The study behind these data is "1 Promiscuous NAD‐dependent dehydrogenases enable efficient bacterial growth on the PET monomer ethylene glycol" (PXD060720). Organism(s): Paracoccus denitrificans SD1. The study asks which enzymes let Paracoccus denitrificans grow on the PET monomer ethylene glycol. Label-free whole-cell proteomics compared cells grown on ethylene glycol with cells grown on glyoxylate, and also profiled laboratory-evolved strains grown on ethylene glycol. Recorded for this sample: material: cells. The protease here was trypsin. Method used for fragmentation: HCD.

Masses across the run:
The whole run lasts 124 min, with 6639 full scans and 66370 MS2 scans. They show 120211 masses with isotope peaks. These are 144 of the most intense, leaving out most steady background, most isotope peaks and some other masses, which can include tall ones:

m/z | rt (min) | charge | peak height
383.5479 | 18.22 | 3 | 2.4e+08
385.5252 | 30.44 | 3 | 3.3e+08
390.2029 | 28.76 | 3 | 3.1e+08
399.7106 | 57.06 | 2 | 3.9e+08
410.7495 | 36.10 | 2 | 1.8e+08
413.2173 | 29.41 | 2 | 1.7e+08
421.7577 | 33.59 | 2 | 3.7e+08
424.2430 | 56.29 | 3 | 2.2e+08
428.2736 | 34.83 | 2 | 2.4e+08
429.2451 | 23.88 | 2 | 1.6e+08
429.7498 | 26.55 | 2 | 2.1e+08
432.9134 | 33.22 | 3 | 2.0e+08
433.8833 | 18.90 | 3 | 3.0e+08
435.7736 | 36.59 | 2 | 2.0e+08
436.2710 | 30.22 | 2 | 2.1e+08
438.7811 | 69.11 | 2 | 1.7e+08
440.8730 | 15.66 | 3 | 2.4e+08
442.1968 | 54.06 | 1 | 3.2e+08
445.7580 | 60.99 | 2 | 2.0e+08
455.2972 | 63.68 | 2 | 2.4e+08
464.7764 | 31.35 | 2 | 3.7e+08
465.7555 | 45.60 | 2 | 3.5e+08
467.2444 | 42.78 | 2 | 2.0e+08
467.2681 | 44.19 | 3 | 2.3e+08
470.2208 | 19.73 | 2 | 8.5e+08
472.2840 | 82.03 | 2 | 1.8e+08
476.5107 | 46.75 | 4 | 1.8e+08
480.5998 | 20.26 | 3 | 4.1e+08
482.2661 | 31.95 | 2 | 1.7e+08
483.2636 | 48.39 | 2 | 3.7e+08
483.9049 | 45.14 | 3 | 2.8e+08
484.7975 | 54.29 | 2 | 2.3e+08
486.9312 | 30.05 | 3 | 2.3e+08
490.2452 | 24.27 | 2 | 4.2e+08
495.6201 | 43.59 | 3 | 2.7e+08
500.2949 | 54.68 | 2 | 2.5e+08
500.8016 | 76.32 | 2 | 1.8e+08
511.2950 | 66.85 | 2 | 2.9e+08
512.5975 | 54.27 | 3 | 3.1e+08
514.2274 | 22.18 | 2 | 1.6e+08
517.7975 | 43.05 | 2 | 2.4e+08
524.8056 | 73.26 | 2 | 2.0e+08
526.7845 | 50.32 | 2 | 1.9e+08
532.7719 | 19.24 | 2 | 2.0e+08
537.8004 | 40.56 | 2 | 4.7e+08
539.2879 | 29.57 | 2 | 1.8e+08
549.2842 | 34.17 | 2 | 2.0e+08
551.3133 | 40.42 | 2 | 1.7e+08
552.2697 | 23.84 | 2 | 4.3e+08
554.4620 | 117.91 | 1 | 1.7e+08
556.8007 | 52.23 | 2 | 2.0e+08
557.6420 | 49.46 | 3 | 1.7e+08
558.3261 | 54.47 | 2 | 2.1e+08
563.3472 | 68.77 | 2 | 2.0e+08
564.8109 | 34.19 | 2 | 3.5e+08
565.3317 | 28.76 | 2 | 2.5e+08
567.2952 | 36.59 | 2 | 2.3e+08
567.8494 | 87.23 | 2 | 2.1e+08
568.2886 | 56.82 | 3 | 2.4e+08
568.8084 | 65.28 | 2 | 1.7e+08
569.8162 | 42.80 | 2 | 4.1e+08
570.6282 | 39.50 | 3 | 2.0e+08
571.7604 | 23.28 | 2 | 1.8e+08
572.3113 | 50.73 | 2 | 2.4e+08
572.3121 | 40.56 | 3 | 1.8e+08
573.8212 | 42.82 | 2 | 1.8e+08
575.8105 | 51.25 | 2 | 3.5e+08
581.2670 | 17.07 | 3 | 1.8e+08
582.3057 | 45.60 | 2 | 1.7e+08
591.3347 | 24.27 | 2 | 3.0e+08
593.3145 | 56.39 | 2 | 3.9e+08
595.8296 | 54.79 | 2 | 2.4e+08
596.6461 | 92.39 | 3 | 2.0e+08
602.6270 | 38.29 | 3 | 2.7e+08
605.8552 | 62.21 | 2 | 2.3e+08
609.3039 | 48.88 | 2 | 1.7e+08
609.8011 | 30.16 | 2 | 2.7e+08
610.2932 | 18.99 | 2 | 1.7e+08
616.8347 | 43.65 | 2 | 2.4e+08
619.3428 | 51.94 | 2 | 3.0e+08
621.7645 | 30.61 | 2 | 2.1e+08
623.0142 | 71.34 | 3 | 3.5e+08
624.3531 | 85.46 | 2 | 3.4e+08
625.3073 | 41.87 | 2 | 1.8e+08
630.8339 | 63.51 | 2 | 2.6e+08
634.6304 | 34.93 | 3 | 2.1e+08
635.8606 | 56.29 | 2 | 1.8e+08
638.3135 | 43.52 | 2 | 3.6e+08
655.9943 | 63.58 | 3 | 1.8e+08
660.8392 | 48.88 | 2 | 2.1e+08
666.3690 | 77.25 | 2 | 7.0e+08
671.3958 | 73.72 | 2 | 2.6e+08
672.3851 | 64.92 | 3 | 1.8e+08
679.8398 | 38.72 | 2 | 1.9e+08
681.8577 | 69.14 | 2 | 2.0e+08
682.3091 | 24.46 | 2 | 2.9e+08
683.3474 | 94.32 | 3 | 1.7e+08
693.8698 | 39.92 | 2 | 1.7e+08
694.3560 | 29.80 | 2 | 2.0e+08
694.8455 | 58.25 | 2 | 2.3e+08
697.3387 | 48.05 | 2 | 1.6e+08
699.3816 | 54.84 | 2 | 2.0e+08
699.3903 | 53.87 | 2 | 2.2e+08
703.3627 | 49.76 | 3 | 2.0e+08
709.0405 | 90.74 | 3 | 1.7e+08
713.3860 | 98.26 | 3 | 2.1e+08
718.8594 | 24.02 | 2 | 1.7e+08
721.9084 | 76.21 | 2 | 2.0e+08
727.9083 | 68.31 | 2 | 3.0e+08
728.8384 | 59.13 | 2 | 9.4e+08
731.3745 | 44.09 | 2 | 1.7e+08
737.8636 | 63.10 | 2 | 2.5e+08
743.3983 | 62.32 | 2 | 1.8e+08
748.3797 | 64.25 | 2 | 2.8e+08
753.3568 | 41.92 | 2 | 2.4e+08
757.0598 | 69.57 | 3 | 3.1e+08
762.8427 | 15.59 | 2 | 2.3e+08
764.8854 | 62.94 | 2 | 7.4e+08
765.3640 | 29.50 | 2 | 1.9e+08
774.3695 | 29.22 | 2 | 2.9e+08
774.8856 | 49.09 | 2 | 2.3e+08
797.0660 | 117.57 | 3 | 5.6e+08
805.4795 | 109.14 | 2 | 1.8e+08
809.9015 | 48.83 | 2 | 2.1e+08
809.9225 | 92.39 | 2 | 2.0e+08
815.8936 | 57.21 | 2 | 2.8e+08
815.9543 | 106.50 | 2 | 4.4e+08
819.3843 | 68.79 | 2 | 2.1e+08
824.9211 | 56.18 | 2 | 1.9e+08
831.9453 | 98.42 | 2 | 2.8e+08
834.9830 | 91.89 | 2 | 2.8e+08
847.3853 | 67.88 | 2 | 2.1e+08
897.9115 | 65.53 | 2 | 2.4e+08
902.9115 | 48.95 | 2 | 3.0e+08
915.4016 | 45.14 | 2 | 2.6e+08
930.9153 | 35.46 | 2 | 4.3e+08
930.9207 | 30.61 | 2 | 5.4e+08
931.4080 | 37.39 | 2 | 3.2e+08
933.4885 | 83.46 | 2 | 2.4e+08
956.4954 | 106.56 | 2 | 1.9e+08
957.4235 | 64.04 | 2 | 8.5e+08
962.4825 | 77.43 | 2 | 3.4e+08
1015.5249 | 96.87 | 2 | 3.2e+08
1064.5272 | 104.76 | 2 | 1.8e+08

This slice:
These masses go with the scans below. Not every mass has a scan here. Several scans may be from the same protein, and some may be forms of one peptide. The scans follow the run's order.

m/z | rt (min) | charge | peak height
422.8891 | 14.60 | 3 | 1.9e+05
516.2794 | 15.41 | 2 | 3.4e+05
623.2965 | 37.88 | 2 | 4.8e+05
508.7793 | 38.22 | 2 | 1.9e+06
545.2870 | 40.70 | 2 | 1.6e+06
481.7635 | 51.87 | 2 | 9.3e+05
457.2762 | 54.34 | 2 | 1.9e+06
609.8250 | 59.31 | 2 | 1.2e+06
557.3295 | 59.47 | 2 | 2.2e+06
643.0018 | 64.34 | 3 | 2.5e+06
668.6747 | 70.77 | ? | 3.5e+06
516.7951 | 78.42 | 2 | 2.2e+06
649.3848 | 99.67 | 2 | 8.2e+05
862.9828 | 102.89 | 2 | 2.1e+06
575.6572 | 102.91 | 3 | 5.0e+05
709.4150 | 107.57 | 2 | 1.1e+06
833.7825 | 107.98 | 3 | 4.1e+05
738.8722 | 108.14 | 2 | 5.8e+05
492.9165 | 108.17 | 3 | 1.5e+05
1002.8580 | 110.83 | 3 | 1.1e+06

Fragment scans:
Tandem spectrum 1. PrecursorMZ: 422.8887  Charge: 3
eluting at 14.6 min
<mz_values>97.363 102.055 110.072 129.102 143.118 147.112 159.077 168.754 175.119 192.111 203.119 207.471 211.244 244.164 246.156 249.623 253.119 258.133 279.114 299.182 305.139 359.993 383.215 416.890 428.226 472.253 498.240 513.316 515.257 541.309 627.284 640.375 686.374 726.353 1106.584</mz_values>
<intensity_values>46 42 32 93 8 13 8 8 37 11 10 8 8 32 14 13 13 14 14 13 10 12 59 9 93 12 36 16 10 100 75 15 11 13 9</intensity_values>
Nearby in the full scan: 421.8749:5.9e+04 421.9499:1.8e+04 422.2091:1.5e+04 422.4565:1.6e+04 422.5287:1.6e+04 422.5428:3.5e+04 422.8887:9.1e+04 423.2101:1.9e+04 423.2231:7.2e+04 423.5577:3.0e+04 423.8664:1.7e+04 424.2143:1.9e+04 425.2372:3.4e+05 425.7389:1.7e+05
Peptide matches:
  RAAELVEDHAR, 0.99
Source protein: Helicase domain protein (Pden_1526, A1B282)
Annotation:
175.119  y1
246.156  y2
383.215  y3
192.111  y3++
498.240  y4
249.623  y4++
627.284  y5
726.353  y6
299.182  b3
428.226  b4
541.309  b5
640.375  b6
305.139  y5-H2O++
513.316  a5
416.890  p-H2O+++
102.055  imm(E)
110.072  imm(H)

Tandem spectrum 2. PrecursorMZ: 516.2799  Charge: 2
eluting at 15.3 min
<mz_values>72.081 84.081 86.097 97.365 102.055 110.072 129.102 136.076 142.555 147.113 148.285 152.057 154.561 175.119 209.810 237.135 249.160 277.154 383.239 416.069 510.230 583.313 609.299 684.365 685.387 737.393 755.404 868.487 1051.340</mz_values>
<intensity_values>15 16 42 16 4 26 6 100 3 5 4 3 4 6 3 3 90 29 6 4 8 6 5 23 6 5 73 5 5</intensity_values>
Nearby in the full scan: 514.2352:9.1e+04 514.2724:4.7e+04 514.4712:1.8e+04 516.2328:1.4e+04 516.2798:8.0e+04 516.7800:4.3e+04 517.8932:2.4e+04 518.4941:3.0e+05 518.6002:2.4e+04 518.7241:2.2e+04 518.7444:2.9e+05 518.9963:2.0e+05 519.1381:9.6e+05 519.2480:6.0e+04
Peptide matches:
  YLATAEHVK, 0.99
Source protein: Helicase domain protein (Pden_1526, A1B282)
Annotation:
147.113  y1
383.239  y3
583.313  y5
684.365  y6
755.404  y7
868.487  y8
277.154  b2
129.102  y1-H2O
737.393  y7-H2O
249.160  a2
237.135  internal HV
72.081  imm(V)
84.081  imm(K-NH3)
86.097  imm(L/I)
102.055  imm(E)
110.072  imm(H)
136.076  imm(Y)

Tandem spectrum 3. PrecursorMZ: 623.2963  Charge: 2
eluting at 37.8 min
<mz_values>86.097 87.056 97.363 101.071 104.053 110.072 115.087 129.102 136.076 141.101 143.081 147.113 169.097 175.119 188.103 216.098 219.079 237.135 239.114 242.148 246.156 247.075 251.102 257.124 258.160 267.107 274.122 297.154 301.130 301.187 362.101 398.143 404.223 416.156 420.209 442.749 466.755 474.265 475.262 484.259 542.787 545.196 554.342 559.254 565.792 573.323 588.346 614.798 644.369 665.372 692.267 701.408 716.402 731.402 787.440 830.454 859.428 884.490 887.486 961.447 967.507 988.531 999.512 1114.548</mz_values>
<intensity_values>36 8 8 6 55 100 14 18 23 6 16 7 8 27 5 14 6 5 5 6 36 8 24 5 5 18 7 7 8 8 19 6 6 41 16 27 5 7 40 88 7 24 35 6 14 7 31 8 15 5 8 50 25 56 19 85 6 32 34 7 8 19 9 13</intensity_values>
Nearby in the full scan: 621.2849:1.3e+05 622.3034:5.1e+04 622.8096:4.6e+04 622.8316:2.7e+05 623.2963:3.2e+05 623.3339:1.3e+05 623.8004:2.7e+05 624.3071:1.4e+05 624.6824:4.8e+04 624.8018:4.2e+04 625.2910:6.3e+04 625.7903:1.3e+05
Peptide matches:
  MDDPAQIAASAR, 0.99
Source protein: Pseudouridine-5'-phosphate glycosidase (psuG, A1B316)
Annotation:
175.119  y1
246.156  y2
404.223  y4
475.262  y5
588.346  y6
716.402  y7
787.440  y8
884.490  y9
442.749  y9++
999.512  y10
1114.548  y11
247.075  b2
362.101  b3
219.079  a2
297.154  internal PAQ
86.097  imm(L/I)
101.071  imm(Q)
104.053  imm(M)

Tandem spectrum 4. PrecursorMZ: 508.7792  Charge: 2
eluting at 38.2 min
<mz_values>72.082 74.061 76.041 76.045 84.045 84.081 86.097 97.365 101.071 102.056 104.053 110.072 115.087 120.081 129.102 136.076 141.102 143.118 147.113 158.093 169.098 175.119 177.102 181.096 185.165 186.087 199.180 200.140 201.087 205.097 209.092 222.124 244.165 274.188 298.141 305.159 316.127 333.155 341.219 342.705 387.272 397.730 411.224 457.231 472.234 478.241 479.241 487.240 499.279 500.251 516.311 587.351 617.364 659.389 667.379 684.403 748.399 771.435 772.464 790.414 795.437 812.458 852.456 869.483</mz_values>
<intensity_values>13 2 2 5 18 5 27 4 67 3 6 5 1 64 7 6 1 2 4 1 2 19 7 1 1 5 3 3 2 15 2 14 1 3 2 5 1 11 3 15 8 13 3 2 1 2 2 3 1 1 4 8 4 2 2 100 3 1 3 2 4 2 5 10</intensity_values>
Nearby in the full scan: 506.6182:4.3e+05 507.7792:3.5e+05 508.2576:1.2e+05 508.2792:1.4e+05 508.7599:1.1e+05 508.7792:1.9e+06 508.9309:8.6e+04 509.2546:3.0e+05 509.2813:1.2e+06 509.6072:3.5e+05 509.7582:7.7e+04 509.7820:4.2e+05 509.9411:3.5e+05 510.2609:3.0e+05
Peptide matches:
  FGQPAELVR, 0.99
Source protein: Helicase domain protein (Pden_1526, A1B282)
Annotation:
175.119  y1
274.188  y2
387.272  y3
516.311  y4
587.351  y5
684.403  y6
342.705  y6++
812.458  y7
869.483  y8
205.097  b2
333.155  b3
158.093  y1-NH3
667.379  y6-NH3
795.437  y7-NH3
397.730  y7-H2O++
852.456  y8-NH3
316.127  b3-NH3
177.102  a2
305.159  a3
141.102  internal PA-CO
169.098  internal PA
186.087  internal GQ
201.087  internal AE
298.141  internal PAE
411.224  internal PAEL
72.082  imm(V)
84.045  imm(E-H2O)
86.097  imm(L/I)
101.071  imm(Q)
102.056  imm(E)
120.081  imm(F)

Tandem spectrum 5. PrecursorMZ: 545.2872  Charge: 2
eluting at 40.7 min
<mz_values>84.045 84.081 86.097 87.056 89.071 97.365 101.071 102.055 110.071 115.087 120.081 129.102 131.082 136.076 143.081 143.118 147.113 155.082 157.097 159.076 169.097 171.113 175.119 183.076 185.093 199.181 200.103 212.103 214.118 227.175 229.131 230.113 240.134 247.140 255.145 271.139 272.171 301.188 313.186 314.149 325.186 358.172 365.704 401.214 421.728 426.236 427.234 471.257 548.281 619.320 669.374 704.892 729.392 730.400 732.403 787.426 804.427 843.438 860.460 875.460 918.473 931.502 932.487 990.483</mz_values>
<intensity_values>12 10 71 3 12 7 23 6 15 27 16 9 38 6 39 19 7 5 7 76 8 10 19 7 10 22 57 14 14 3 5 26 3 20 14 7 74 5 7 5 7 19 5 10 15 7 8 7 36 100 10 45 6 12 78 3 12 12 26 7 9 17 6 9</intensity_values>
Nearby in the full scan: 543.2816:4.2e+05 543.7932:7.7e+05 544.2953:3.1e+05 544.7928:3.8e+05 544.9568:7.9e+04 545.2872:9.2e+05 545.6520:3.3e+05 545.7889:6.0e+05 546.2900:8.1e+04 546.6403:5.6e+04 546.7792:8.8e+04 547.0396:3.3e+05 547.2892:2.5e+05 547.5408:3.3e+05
Peptide matches:
  SAAQLAFEPR, 0.99
Source protein: Helicase domain protein (Pden_1526, A1B282)
Annotation:
175.119  y1
272.171  y2
401.214  y3
548.281  y4
619.320  y5
732.403  y6
860.460  y7
931.502  y8
159.076  b2
230.113  b3
358.172  b4
471.257  b5
255.145  y2-NH3
843.438  y7-NH3
421.728  y7-H2O++
212.103  b3-H2O
131.082  a2
115.087  internal AA-CO
143.081  internal AA
200.103  internal AQ
271.139  internal AAQ
313.186  internal AQL
84.045  imm(E-H2O)
86.097  imm(L/I)
101.071  imm(Q)
102.055  imm(E)
120.081  imm(F)

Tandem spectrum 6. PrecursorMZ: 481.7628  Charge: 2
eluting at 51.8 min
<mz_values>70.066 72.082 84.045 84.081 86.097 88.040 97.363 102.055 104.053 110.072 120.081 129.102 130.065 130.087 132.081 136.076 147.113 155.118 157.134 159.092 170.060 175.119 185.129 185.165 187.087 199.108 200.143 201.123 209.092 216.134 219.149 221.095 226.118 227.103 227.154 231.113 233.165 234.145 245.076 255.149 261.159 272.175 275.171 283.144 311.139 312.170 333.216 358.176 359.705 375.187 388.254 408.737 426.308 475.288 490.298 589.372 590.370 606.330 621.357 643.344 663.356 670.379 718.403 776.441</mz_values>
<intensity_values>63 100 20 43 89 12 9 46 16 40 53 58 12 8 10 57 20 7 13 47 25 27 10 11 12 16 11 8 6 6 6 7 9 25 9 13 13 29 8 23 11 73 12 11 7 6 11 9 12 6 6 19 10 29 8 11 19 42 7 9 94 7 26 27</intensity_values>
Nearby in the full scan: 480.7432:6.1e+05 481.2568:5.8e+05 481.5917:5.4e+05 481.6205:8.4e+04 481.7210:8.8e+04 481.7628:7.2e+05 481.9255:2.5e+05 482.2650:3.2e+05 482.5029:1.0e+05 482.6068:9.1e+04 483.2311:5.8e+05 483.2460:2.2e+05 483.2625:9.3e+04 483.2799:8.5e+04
Peptide matches:
  WIGGFVQR, 0.99
Source protein: Bile acid:sodium symporter (Pden_4379, A1BA99)
Annotation:
175.119  y1
606.330  y5
663.356  y6
776.441  y7
272.175  a2
72.082  imm(V)
84.045  imm(Q-NH3)
86.097  imm(L/I)
120.081  imm(F)
159.092  imm(W)

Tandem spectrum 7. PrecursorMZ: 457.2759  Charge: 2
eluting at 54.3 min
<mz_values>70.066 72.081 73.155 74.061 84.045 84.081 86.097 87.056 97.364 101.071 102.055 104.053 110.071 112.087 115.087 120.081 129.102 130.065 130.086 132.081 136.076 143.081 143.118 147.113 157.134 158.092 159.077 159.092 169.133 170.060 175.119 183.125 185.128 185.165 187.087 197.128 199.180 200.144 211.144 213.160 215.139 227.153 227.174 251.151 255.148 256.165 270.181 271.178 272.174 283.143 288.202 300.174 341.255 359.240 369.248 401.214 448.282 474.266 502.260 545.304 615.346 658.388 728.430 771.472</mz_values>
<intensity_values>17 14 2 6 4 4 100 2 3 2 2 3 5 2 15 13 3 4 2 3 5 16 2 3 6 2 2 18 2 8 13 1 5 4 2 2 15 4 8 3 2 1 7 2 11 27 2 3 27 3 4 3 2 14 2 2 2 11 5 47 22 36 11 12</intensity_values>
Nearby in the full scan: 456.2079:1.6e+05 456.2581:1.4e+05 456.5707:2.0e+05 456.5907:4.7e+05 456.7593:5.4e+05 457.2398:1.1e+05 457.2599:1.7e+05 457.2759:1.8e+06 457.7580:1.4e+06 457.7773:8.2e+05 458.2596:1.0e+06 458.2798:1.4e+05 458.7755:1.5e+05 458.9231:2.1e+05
Peptide matches:
  AALLADALR, 0.99
Source protein: Helicase domain protein (Pden_1526, A1B282)
Annotation:
175.119  y1
288.202  y2
359.240  y3
474.266  y4
545.304  y5
658.388  y6
771.472  y7
143.081  b2
256.165  b3
369.248  b4
158.092  y1-NH3
271.178  y2-NH3
115.087  a2
341.255  a4
157.134  internal AL-CO
185.128  internal AL
199.180  internal LL-CO
227.174  internal LL
86.097  imm(L/I)
112.087  imm(R-NH3)
Likely interfering peptide: WLLTEPR [z=2] - y2 272.174, y3 401.214, y4 502.260, y5 615.346, y6 728.430

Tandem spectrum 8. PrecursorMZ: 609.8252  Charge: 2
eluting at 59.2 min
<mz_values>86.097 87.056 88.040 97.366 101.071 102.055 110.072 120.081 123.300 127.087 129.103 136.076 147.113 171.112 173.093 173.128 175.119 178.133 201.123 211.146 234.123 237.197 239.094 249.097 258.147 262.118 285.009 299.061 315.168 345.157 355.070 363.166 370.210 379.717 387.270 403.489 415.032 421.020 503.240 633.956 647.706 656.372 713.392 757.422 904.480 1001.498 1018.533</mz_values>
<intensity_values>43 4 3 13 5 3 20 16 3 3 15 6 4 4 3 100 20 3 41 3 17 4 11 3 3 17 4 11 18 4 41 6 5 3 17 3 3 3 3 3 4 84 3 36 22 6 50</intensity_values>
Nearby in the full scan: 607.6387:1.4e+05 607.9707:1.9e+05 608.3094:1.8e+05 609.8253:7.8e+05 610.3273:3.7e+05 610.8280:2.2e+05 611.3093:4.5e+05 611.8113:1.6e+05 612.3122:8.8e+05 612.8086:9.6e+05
Peptide matches:
  TVNFTPGDLVR, 0.99
Source protein: Helicase domain protein (Pden_1526, A1B282)
Annotation:
175.119  y1
387.270  y3
656.372  y6
757.422  y7
904.480  y8
1018.533  y9
201.123  b2
315.168  b3
370.210  y7-H2O++
1001.498  y9-NH3
173.128  a2
234.123  internal NF-CO
262.118  internal NF
345.157  internal NFT-H2O
363.166  internal NFT
86.097  imm(L/I)
87.056  imm(N)
88.040  imm(D)
120.081  imm(F)

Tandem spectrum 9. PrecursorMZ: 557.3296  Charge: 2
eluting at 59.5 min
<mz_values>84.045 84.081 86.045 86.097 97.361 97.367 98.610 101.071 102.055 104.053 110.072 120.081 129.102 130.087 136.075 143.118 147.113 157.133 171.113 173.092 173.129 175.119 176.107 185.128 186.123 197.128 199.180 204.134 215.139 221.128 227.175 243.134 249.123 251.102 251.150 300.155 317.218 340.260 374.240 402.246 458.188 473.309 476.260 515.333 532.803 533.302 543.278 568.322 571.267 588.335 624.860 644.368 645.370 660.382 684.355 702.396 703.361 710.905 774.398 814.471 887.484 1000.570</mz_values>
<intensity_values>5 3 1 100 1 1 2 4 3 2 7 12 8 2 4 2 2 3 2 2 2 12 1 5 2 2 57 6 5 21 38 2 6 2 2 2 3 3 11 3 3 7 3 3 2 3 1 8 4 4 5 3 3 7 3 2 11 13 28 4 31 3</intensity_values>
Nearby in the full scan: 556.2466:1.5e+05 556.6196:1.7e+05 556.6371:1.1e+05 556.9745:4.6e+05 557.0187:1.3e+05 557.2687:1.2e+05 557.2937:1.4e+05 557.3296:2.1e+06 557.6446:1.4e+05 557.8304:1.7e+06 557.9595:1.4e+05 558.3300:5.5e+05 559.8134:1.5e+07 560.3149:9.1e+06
Peptide matches:
  LLIADDVGIGK, 0.99
Source protein: Helicase domain protein (Pden_1526, A1B282)
Annotation:
147.113  y1
204.134  y2
317.218  y3
374.240  y4
473.309  y5
588.335  y6
703.361  y7
774.398  y8
887.484  y9
1000.570  y10
227.175  b2
340.260  b3
129.102  y1-H2O
130.087  y1-NH3
186.123  y2-H2O
199.180  a2
143.118  internal GI-CO
157.133  internal IA-CO
171.113  internal GI
185.128  internal IA
300.155  internal IAD
84.081  imm(K-NH3)
86.097  imm(L/I)

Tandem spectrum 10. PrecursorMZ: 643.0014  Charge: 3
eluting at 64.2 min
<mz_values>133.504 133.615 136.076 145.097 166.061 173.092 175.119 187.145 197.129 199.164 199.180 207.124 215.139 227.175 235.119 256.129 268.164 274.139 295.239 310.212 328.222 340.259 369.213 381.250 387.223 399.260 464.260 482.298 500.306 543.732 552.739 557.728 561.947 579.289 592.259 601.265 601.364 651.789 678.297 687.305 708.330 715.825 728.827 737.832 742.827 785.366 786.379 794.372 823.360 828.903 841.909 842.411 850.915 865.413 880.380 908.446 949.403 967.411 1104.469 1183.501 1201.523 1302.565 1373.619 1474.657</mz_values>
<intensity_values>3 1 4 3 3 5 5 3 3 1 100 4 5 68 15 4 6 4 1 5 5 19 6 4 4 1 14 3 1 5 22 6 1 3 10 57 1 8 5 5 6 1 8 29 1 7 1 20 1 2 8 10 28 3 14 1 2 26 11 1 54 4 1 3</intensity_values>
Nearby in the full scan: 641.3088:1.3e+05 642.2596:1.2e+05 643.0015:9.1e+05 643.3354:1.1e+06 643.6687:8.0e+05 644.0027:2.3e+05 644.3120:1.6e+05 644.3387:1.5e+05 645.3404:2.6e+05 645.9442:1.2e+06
Peptide matches:
  LILLTATPHSGDEDAFAR, 0.99
Source protein: Helicase domain protein (Pden_1526, A1B282)
Annotation:
175.119  y1
464.260  y4
579.289  y5
708.330  y6
823.360  y7
880.380  y8
967.411  y9
1104.469  y10
552.739  y10++
1201.523  y11
601.265  y11++
1302.565  y12
651.789  y12++
1373.619  y13
687.305  y13++
1474.657  y14
737.832  y14++
794.372  y15++
850.915  y16++
227.175  b2
340.259  b3
949.403  y9-H2O
543.732  y10-H2O++
1183.501  y11-H2O
592.259  y11-H2O++
678.297  y13-H2O++
728.827  y14-H2O++
785.366  y15-H2O++
841.909  y16-H2O++
199.180  a2
145.097  internal TA-CO
173.092  internal TA
187.145  internal LT-CO
197.129  internal LT-H2O
207.124  internal PH-CO
215.139  internal LT
235.119  internal PH
256.129  internal TAT-H2O
274.139  internal TAT
310.212  internal LLT-H2O
328.222  internal LLT
387.223  internal LTAT
399.260  internal LLTA
842.411  y16-H2O++ M+1

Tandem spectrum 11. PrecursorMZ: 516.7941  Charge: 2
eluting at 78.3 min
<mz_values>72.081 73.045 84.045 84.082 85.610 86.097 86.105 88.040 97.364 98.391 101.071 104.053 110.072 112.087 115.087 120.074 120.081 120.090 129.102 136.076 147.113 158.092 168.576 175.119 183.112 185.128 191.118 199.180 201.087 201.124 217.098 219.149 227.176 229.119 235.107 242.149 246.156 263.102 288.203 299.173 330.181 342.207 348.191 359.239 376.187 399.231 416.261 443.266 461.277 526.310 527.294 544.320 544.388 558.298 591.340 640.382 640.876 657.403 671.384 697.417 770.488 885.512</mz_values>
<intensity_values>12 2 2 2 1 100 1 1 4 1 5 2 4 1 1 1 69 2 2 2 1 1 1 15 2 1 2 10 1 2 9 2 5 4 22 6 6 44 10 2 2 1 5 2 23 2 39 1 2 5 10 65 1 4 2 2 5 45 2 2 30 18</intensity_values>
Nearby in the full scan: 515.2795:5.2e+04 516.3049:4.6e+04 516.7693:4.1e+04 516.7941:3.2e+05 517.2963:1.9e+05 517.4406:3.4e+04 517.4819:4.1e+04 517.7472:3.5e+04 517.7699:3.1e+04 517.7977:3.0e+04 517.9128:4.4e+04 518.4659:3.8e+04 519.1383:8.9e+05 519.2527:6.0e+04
Peptide matches:
  FDLLQGLAR, 0.99
Source protein: Helicase domain protein (Pden_1526, A1B282)
Annotation:
175.119  y1
246.156  y2
359.239  y3
416.261  y4
544.320  y5
657.403  y6
770.488  y7
885.512  y8
263.102  b2
376.187  b3
158.092  y1-NH3
399.231  y4-NH3
527.294  y5-NH3
640.382  y6-NH3
235.107  a2
348.191  a3
185.128  internal LA
199.180  internal LL-CO
201.124  internal DL-CO
227.176  internal LL
229.119  internal DL
242.149  internal LQ
299.173  internal LQG
84.045  imm(Q-NH3)
86.097  imm(L/I)
88.040  imm(D)
101.071  imm(Q)
112.087  imm(R-NH3)
120.081  imm(F)

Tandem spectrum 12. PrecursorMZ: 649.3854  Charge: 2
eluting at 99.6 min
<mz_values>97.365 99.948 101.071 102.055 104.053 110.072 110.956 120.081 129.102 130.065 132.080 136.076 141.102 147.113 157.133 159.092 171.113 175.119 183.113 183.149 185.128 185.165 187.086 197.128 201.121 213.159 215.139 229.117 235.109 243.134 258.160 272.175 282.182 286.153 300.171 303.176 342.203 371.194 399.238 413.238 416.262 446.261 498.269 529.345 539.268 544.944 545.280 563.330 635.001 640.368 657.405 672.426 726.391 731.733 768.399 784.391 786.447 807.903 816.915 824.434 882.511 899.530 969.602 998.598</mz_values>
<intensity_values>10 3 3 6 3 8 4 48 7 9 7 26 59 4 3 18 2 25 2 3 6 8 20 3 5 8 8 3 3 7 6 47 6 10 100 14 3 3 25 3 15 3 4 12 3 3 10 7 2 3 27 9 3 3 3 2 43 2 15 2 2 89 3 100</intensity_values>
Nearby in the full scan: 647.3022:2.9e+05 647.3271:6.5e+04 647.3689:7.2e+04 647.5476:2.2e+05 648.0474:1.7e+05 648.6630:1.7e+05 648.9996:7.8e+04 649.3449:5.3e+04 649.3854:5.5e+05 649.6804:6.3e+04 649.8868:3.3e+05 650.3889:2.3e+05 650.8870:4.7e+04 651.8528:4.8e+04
Peptide matches:
  LWVLEQLIQR, 0.99
Source protein: Chitooligosaccharide deacetylase (Pden_5051, A1BC67)
Annotation:
175.119  y1
303.176  y2
416.262  y3
529.345  y4
657.405  y5
786.447  y6
899.530  y7
998.598  y8
300.171  b2
399.238  b3
882.511  b7
286.153  y2-NH3
272.175  a2
185.165  internal VL-CO
213.159  internal VL
215.139  internal LE-CO
243.134  internal LE
342.203  internal VLE
371.194  internal LEQ
101.071  imm(Q)
102.055  imm(E)
159.092  imm(W)

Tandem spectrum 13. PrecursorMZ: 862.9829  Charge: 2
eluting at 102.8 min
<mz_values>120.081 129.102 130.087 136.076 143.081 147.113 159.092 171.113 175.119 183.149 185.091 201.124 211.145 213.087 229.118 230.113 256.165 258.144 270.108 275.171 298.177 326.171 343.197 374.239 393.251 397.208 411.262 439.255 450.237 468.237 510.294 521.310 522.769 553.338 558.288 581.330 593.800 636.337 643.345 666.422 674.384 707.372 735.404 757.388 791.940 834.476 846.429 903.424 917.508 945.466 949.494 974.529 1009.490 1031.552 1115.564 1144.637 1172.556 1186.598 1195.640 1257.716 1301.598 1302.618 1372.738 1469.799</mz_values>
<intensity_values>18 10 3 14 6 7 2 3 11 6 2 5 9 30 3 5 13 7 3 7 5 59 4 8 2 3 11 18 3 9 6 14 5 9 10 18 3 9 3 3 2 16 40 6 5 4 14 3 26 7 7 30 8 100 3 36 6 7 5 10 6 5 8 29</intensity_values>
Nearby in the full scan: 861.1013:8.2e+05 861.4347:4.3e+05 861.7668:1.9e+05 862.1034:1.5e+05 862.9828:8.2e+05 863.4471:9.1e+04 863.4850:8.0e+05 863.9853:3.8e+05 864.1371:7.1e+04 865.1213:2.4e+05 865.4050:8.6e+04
Peptide matches:
  AALPDLLGGPIADFVQK, 0.99
Source protein: Helicase domain protein (Pden_1526, A1B282)
Annotation:
147.113  y1
275.171  y2
374.239  y3
521.310  y4
636.337  y5
707.372  y6
917.508  y8
974.529  y9
1031.552  y10
1144.637  y11
1257.716  y12
1372.738  y13
1469.799  y14
735.404  y14++
791.940  y15++
143.081  b2
256.165  b3
581.330  b6
129.102  y1-H2O
130.087  y1-NH3
258.144  y2-NH3
450.237  b5-H2O
553.338  a6
171.113  internal LG
183.149  internal LP-CO
185.091  internal PD-CO
201.124  internal DL-CO
211.145  internal LP
213.087  internal PD
229.118  internal DL
326.171  internal LPD
397.208  internal ALPD
439.255  internal LPDL
643.345  internal PIADFV
120.081  imm(F)
Likely interfering peptide: RPFLQDGMVAAVEYYGDEALSVR [z=3] - y1 175.119, y6 674.384, y8 846.429, b8 945.466, y9 1009.490, b10 1115.564, y10 1172.556, b11 1186.598, y11 1301.598

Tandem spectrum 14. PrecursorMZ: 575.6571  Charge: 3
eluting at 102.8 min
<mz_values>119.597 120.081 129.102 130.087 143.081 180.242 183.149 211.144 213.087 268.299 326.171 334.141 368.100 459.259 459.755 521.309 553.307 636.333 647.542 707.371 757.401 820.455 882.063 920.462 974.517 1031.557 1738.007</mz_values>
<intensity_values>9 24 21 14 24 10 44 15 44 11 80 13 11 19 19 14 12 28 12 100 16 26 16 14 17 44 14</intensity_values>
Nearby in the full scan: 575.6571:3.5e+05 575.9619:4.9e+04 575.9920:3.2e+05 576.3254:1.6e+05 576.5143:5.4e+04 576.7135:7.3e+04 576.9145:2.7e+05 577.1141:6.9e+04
Same neutral mass as scan 13, at another charge and at about the same time. Recurring here: scan 13's b2, y4, y5, y6, y9 and y10.
Peptide matches:
  AALPDLLGGPIADFVQK, 0.99
Source protein: Helicase domain protein (Pden_1526, A1B282)
Annotation:
521.309  y4
636.333  y5
707.371  y6
820.455  y7
459.259  y8++
974.517  y9
1031.557  y10
143.081  b2
129.102  y1-H2O
130.087  y1-NH3
183.149  internal LP-CO
211.144  internal LP
213.087  internal PD
326.171  internal LPD
334.141  internal ADF
120.081  imm(F)

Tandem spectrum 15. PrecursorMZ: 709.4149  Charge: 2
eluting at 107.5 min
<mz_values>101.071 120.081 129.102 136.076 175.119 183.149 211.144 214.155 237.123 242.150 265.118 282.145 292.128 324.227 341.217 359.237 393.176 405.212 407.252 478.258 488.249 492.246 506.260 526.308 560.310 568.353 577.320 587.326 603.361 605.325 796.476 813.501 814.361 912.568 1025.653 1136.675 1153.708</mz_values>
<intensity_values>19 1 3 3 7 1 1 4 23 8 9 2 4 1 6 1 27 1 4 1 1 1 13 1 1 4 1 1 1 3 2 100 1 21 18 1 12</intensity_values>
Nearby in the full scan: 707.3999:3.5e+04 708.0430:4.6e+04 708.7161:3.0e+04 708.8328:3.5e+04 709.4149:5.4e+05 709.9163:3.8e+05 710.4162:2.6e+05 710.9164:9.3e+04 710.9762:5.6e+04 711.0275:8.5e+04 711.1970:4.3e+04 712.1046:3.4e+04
Peptide matches:
  TYQLVPLLMALR, 0.99
Source protein: Helicase domain protein (Pden_1526, A1B282)
Annotation:
175.119  y1
359.237  y3
603.361  y5
813.501  y7
407.252  y7++
912.568  y8
1025.653  y9
1153.708  y10
265.118  b2
393.176  b3
506.260  b4
605.325  b5
796.476  y7-NH3
1136.675  y10-NH3
488.249  b4-H2O
237.123  a2
183.149  internal PL-CO
211.144  internal PL
214.155  internal QL-CO
242.150  internal QL
292.128  internal YQ
324.227  internal PLL
341.217  internal QLV
405.212  internal YQL
526.308  internal PLLMA
101.071  imm(Q)
136.076  imm(Y)

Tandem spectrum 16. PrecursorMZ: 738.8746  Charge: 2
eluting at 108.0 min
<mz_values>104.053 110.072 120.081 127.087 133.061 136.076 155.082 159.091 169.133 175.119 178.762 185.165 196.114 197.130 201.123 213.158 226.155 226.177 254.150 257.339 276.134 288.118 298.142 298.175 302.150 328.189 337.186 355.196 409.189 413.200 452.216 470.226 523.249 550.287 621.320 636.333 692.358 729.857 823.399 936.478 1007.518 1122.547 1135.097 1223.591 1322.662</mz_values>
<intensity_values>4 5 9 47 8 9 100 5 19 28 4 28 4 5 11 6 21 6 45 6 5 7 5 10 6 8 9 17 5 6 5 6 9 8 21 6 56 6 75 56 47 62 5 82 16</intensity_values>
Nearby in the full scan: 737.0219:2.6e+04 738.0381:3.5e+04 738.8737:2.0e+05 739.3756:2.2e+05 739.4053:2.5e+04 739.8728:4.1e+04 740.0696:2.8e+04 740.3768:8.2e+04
Peptide matches:
  GPVTDALMAAMMLR, 0.99
Source protein: Helicase domain protein (Pden_1526, A1B282)
Annotation:
175.119  y1
550.287  y4
621.320  y5
692.358  y6
823.399  y7
936.478  y8
1007.518  y9
1122.547  y10
1223.591  y11
1322.662  y12
155.082  b2
254.150  b3
355.196  b4
470.226  b5
337.186  b4-H2O
452.216  b5-H2O
523.249  b6-H2O
636.333  b7-H2O
127.087  a2
226.155  a3
169.133  internal PV-CO
197.130  internal PV
201.123  internal VT
288.118  internal TDA
298.175  internal PVT
413.200  internal PVTD
104.053  imm(M)

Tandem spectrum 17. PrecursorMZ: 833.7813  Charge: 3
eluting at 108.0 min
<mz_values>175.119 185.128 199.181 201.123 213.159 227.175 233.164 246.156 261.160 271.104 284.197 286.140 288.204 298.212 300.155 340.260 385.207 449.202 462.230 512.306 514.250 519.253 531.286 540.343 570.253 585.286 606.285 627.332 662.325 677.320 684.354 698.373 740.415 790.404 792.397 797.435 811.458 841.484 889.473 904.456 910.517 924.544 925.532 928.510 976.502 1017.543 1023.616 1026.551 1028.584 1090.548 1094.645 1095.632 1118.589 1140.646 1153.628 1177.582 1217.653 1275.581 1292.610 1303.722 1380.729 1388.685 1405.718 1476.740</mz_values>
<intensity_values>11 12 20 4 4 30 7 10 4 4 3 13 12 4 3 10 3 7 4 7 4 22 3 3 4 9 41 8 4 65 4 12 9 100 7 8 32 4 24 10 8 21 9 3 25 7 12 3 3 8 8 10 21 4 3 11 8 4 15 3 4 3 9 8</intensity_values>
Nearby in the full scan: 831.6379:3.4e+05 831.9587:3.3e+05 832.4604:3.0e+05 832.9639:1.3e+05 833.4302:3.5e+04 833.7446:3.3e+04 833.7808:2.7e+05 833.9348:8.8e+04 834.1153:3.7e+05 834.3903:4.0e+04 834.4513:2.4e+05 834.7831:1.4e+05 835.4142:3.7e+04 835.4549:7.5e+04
Peptide matches:
  LLLAEEAALVALDSNSVIASGSEAR, 0.99
Source protein: Helicase domain protein (Pden_1526, A1B282)
Annotation:
175.119  y1
246.156  y2
462.230  y4
519.253  y5
606.285  y6
677.320  y7
790.404  y8
889.473  y9
976.502  y10
1090.548  y11
1177.582  y12
1292.610  y13
1476.740  y15
227.175  b2
340.260  b3
540.343  b5
740.415  b7
811.458  b8
924.544  b9
1023.616  b10
1094.645  b11
1275.581  y13-NH3
199.181  a2
185.128  internal LA
213.159  internal LV
284.197  internal ALV
298.212  internal LLA
300.155  internal ALD
385.207  internal EAAL
Likely interfering peptide: DGLYVTLLEMGADIR [z=2] - b3 286.140, y2 288.204, b4 449.202, y5 531.286, y6 662.325, y8 904.456, y9 1017.543, y10 1118.589, y11 1217.653, y12 1380.729

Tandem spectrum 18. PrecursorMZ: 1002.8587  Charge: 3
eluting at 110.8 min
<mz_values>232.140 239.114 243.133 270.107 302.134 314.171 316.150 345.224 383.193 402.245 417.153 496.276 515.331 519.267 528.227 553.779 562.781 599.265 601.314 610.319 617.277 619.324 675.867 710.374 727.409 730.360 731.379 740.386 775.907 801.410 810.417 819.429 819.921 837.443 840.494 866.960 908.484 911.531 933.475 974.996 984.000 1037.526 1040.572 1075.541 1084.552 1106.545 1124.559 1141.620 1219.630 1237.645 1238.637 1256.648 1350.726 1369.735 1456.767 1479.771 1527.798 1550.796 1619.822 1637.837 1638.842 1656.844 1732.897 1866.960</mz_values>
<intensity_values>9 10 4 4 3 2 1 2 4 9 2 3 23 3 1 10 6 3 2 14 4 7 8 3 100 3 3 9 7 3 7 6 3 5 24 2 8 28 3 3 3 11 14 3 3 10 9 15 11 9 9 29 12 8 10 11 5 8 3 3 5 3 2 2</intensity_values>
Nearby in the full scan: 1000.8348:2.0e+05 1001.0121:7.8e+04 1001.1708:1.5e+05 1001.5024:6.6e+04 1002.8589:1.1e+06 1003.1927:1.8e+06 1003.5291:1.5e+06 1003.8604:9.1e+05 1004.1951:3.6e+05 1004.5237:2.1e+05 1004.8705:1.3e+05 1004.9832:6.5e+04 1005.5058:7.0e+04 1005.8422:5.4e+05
Peptide matches:
  THPLTSSLAESLLEASLDTEALPDLGIGR, 0.99
Source protein: Helicase domain protein (Pden_1526, A1B282)
Annotation:
232.140  y2
345.224  y3
402.245  y4
515.331  y5
727.409  y7
840.494  y8
911.531  y9
1040.572  y10
1141.620  y11
1256.648  y12
1369.735  y13
1456.767  y14
1527.798  y15
1656.844  y16
239.114  b2
837.443  b8
908.484  b9
1037.526  b10
519.267  b10++
1124.559  b11
562.781  b11++
1237.645  b12
619.324  b12++
1350.726  b13
675.867  b13++
1479.771  b14
740.386  b14++
1550.796  b15
775.907  b15++
1637.837  b16
819.429  b16++
933.475  b18++
984.000  b19++
1238.637  y12-H2O
1638.842  y16-H2O
819.921  y16-H2O++
1106.545  b11-H2O
553.779  b11-H2O++
1219.630  b12-H2O
610.319  b12-H2O++
731.379  b14-H2O++
1619.822  b16-H2O
810.417  b16-H2O++
1732.897  b17-H2O
866.960  b17-H2O++
974.996  b19-H2O++
243.133  internal LE
302.134  internal TEA
314.171  internal LAE
316.150  internal SLD
383.193  internal PDLG
496.276  internal PDLGI

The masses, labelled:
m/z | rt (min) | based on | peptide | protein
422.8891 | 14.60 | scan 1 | RAAELVEDHAR | Helicase domain protein (A1B282)
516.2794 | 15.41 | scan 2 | YLATAEHVK | Helicase domain protein (A1B282)
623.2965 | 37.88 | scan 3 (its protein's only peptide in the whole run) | MDDPAQIAASAR | psuG (rests on one peptide)
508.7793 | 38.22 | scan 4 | FGQPAELVR | Helicase domain protein (A1B282)
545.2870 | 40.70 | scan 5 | SAAQLAFEPR | Helicase domain protein (A1B282)
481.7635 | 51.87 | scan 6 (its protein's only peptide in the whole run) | WIGGFVQR | Bile acid:sodium symporter (A1BA99) (rests on one peptide)
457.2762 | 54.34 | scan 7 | AALLADALR | Helicase domain protein (A1B282)
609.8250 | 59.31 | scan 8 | TVNFTPGDLVR | Helicase domain protein (A1B282)
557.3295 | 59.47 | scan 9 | LLIADDVGIGK | Helicase domain protein (A1B282)
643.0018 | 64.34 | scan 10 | LILLTATPHSGDEDAFAR | Helicase domain protein (A1B282)
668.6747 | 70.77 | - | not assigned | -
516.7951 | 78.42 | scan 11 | FDLLQGLAR | Helicase domain protein (A1B282)
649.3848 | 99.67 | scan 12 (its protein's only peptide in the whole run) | LWVLEQLIQR | Chitooligosaccharide deacetylase (A1BC67) (rests on one peptide)
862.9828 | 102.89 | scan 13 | AALPDLLGGPIADFVQK | Helicase domain protein (A1B282)
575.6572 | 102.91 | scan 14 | AALPDLLGGPIADFVQK | Helicase domain protein (A1B282)
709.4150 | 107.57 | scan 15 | TYQLVPLLMALR | Helicase domain protein (A1B282)
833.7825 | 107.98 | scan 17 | LLLAEEAALVALDSNSVIASGSEAR | Helicase domain protein (A1B282)
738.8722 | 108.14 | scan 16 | GPVTDALMAAMMLR | Helicase domain protein (A1B282)
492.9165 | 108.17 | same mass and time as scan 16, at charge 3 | GPVTDALMAAMMLR | Helicase domain protein (A1B282)
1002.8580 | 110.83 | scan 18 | THPLTSSLAESLLEASLDTEALPDLGIGR | Helicase domain protein (A1B282)

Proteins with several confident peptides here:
- Scans 1, 2, 4, 5, 7, 8, 9, 10, 11, 13, 14, 15, 16, 17 and 18: 14 peptides of Helicase domain protein (Pden_1526, A1B282). These scans cover residues 2-12, 72-80, 92-113, 119-129, 244-252, 258-275, 468-476, 561-569, 610-623, 754-782, 815-839 and 864-891 of its 923 residues.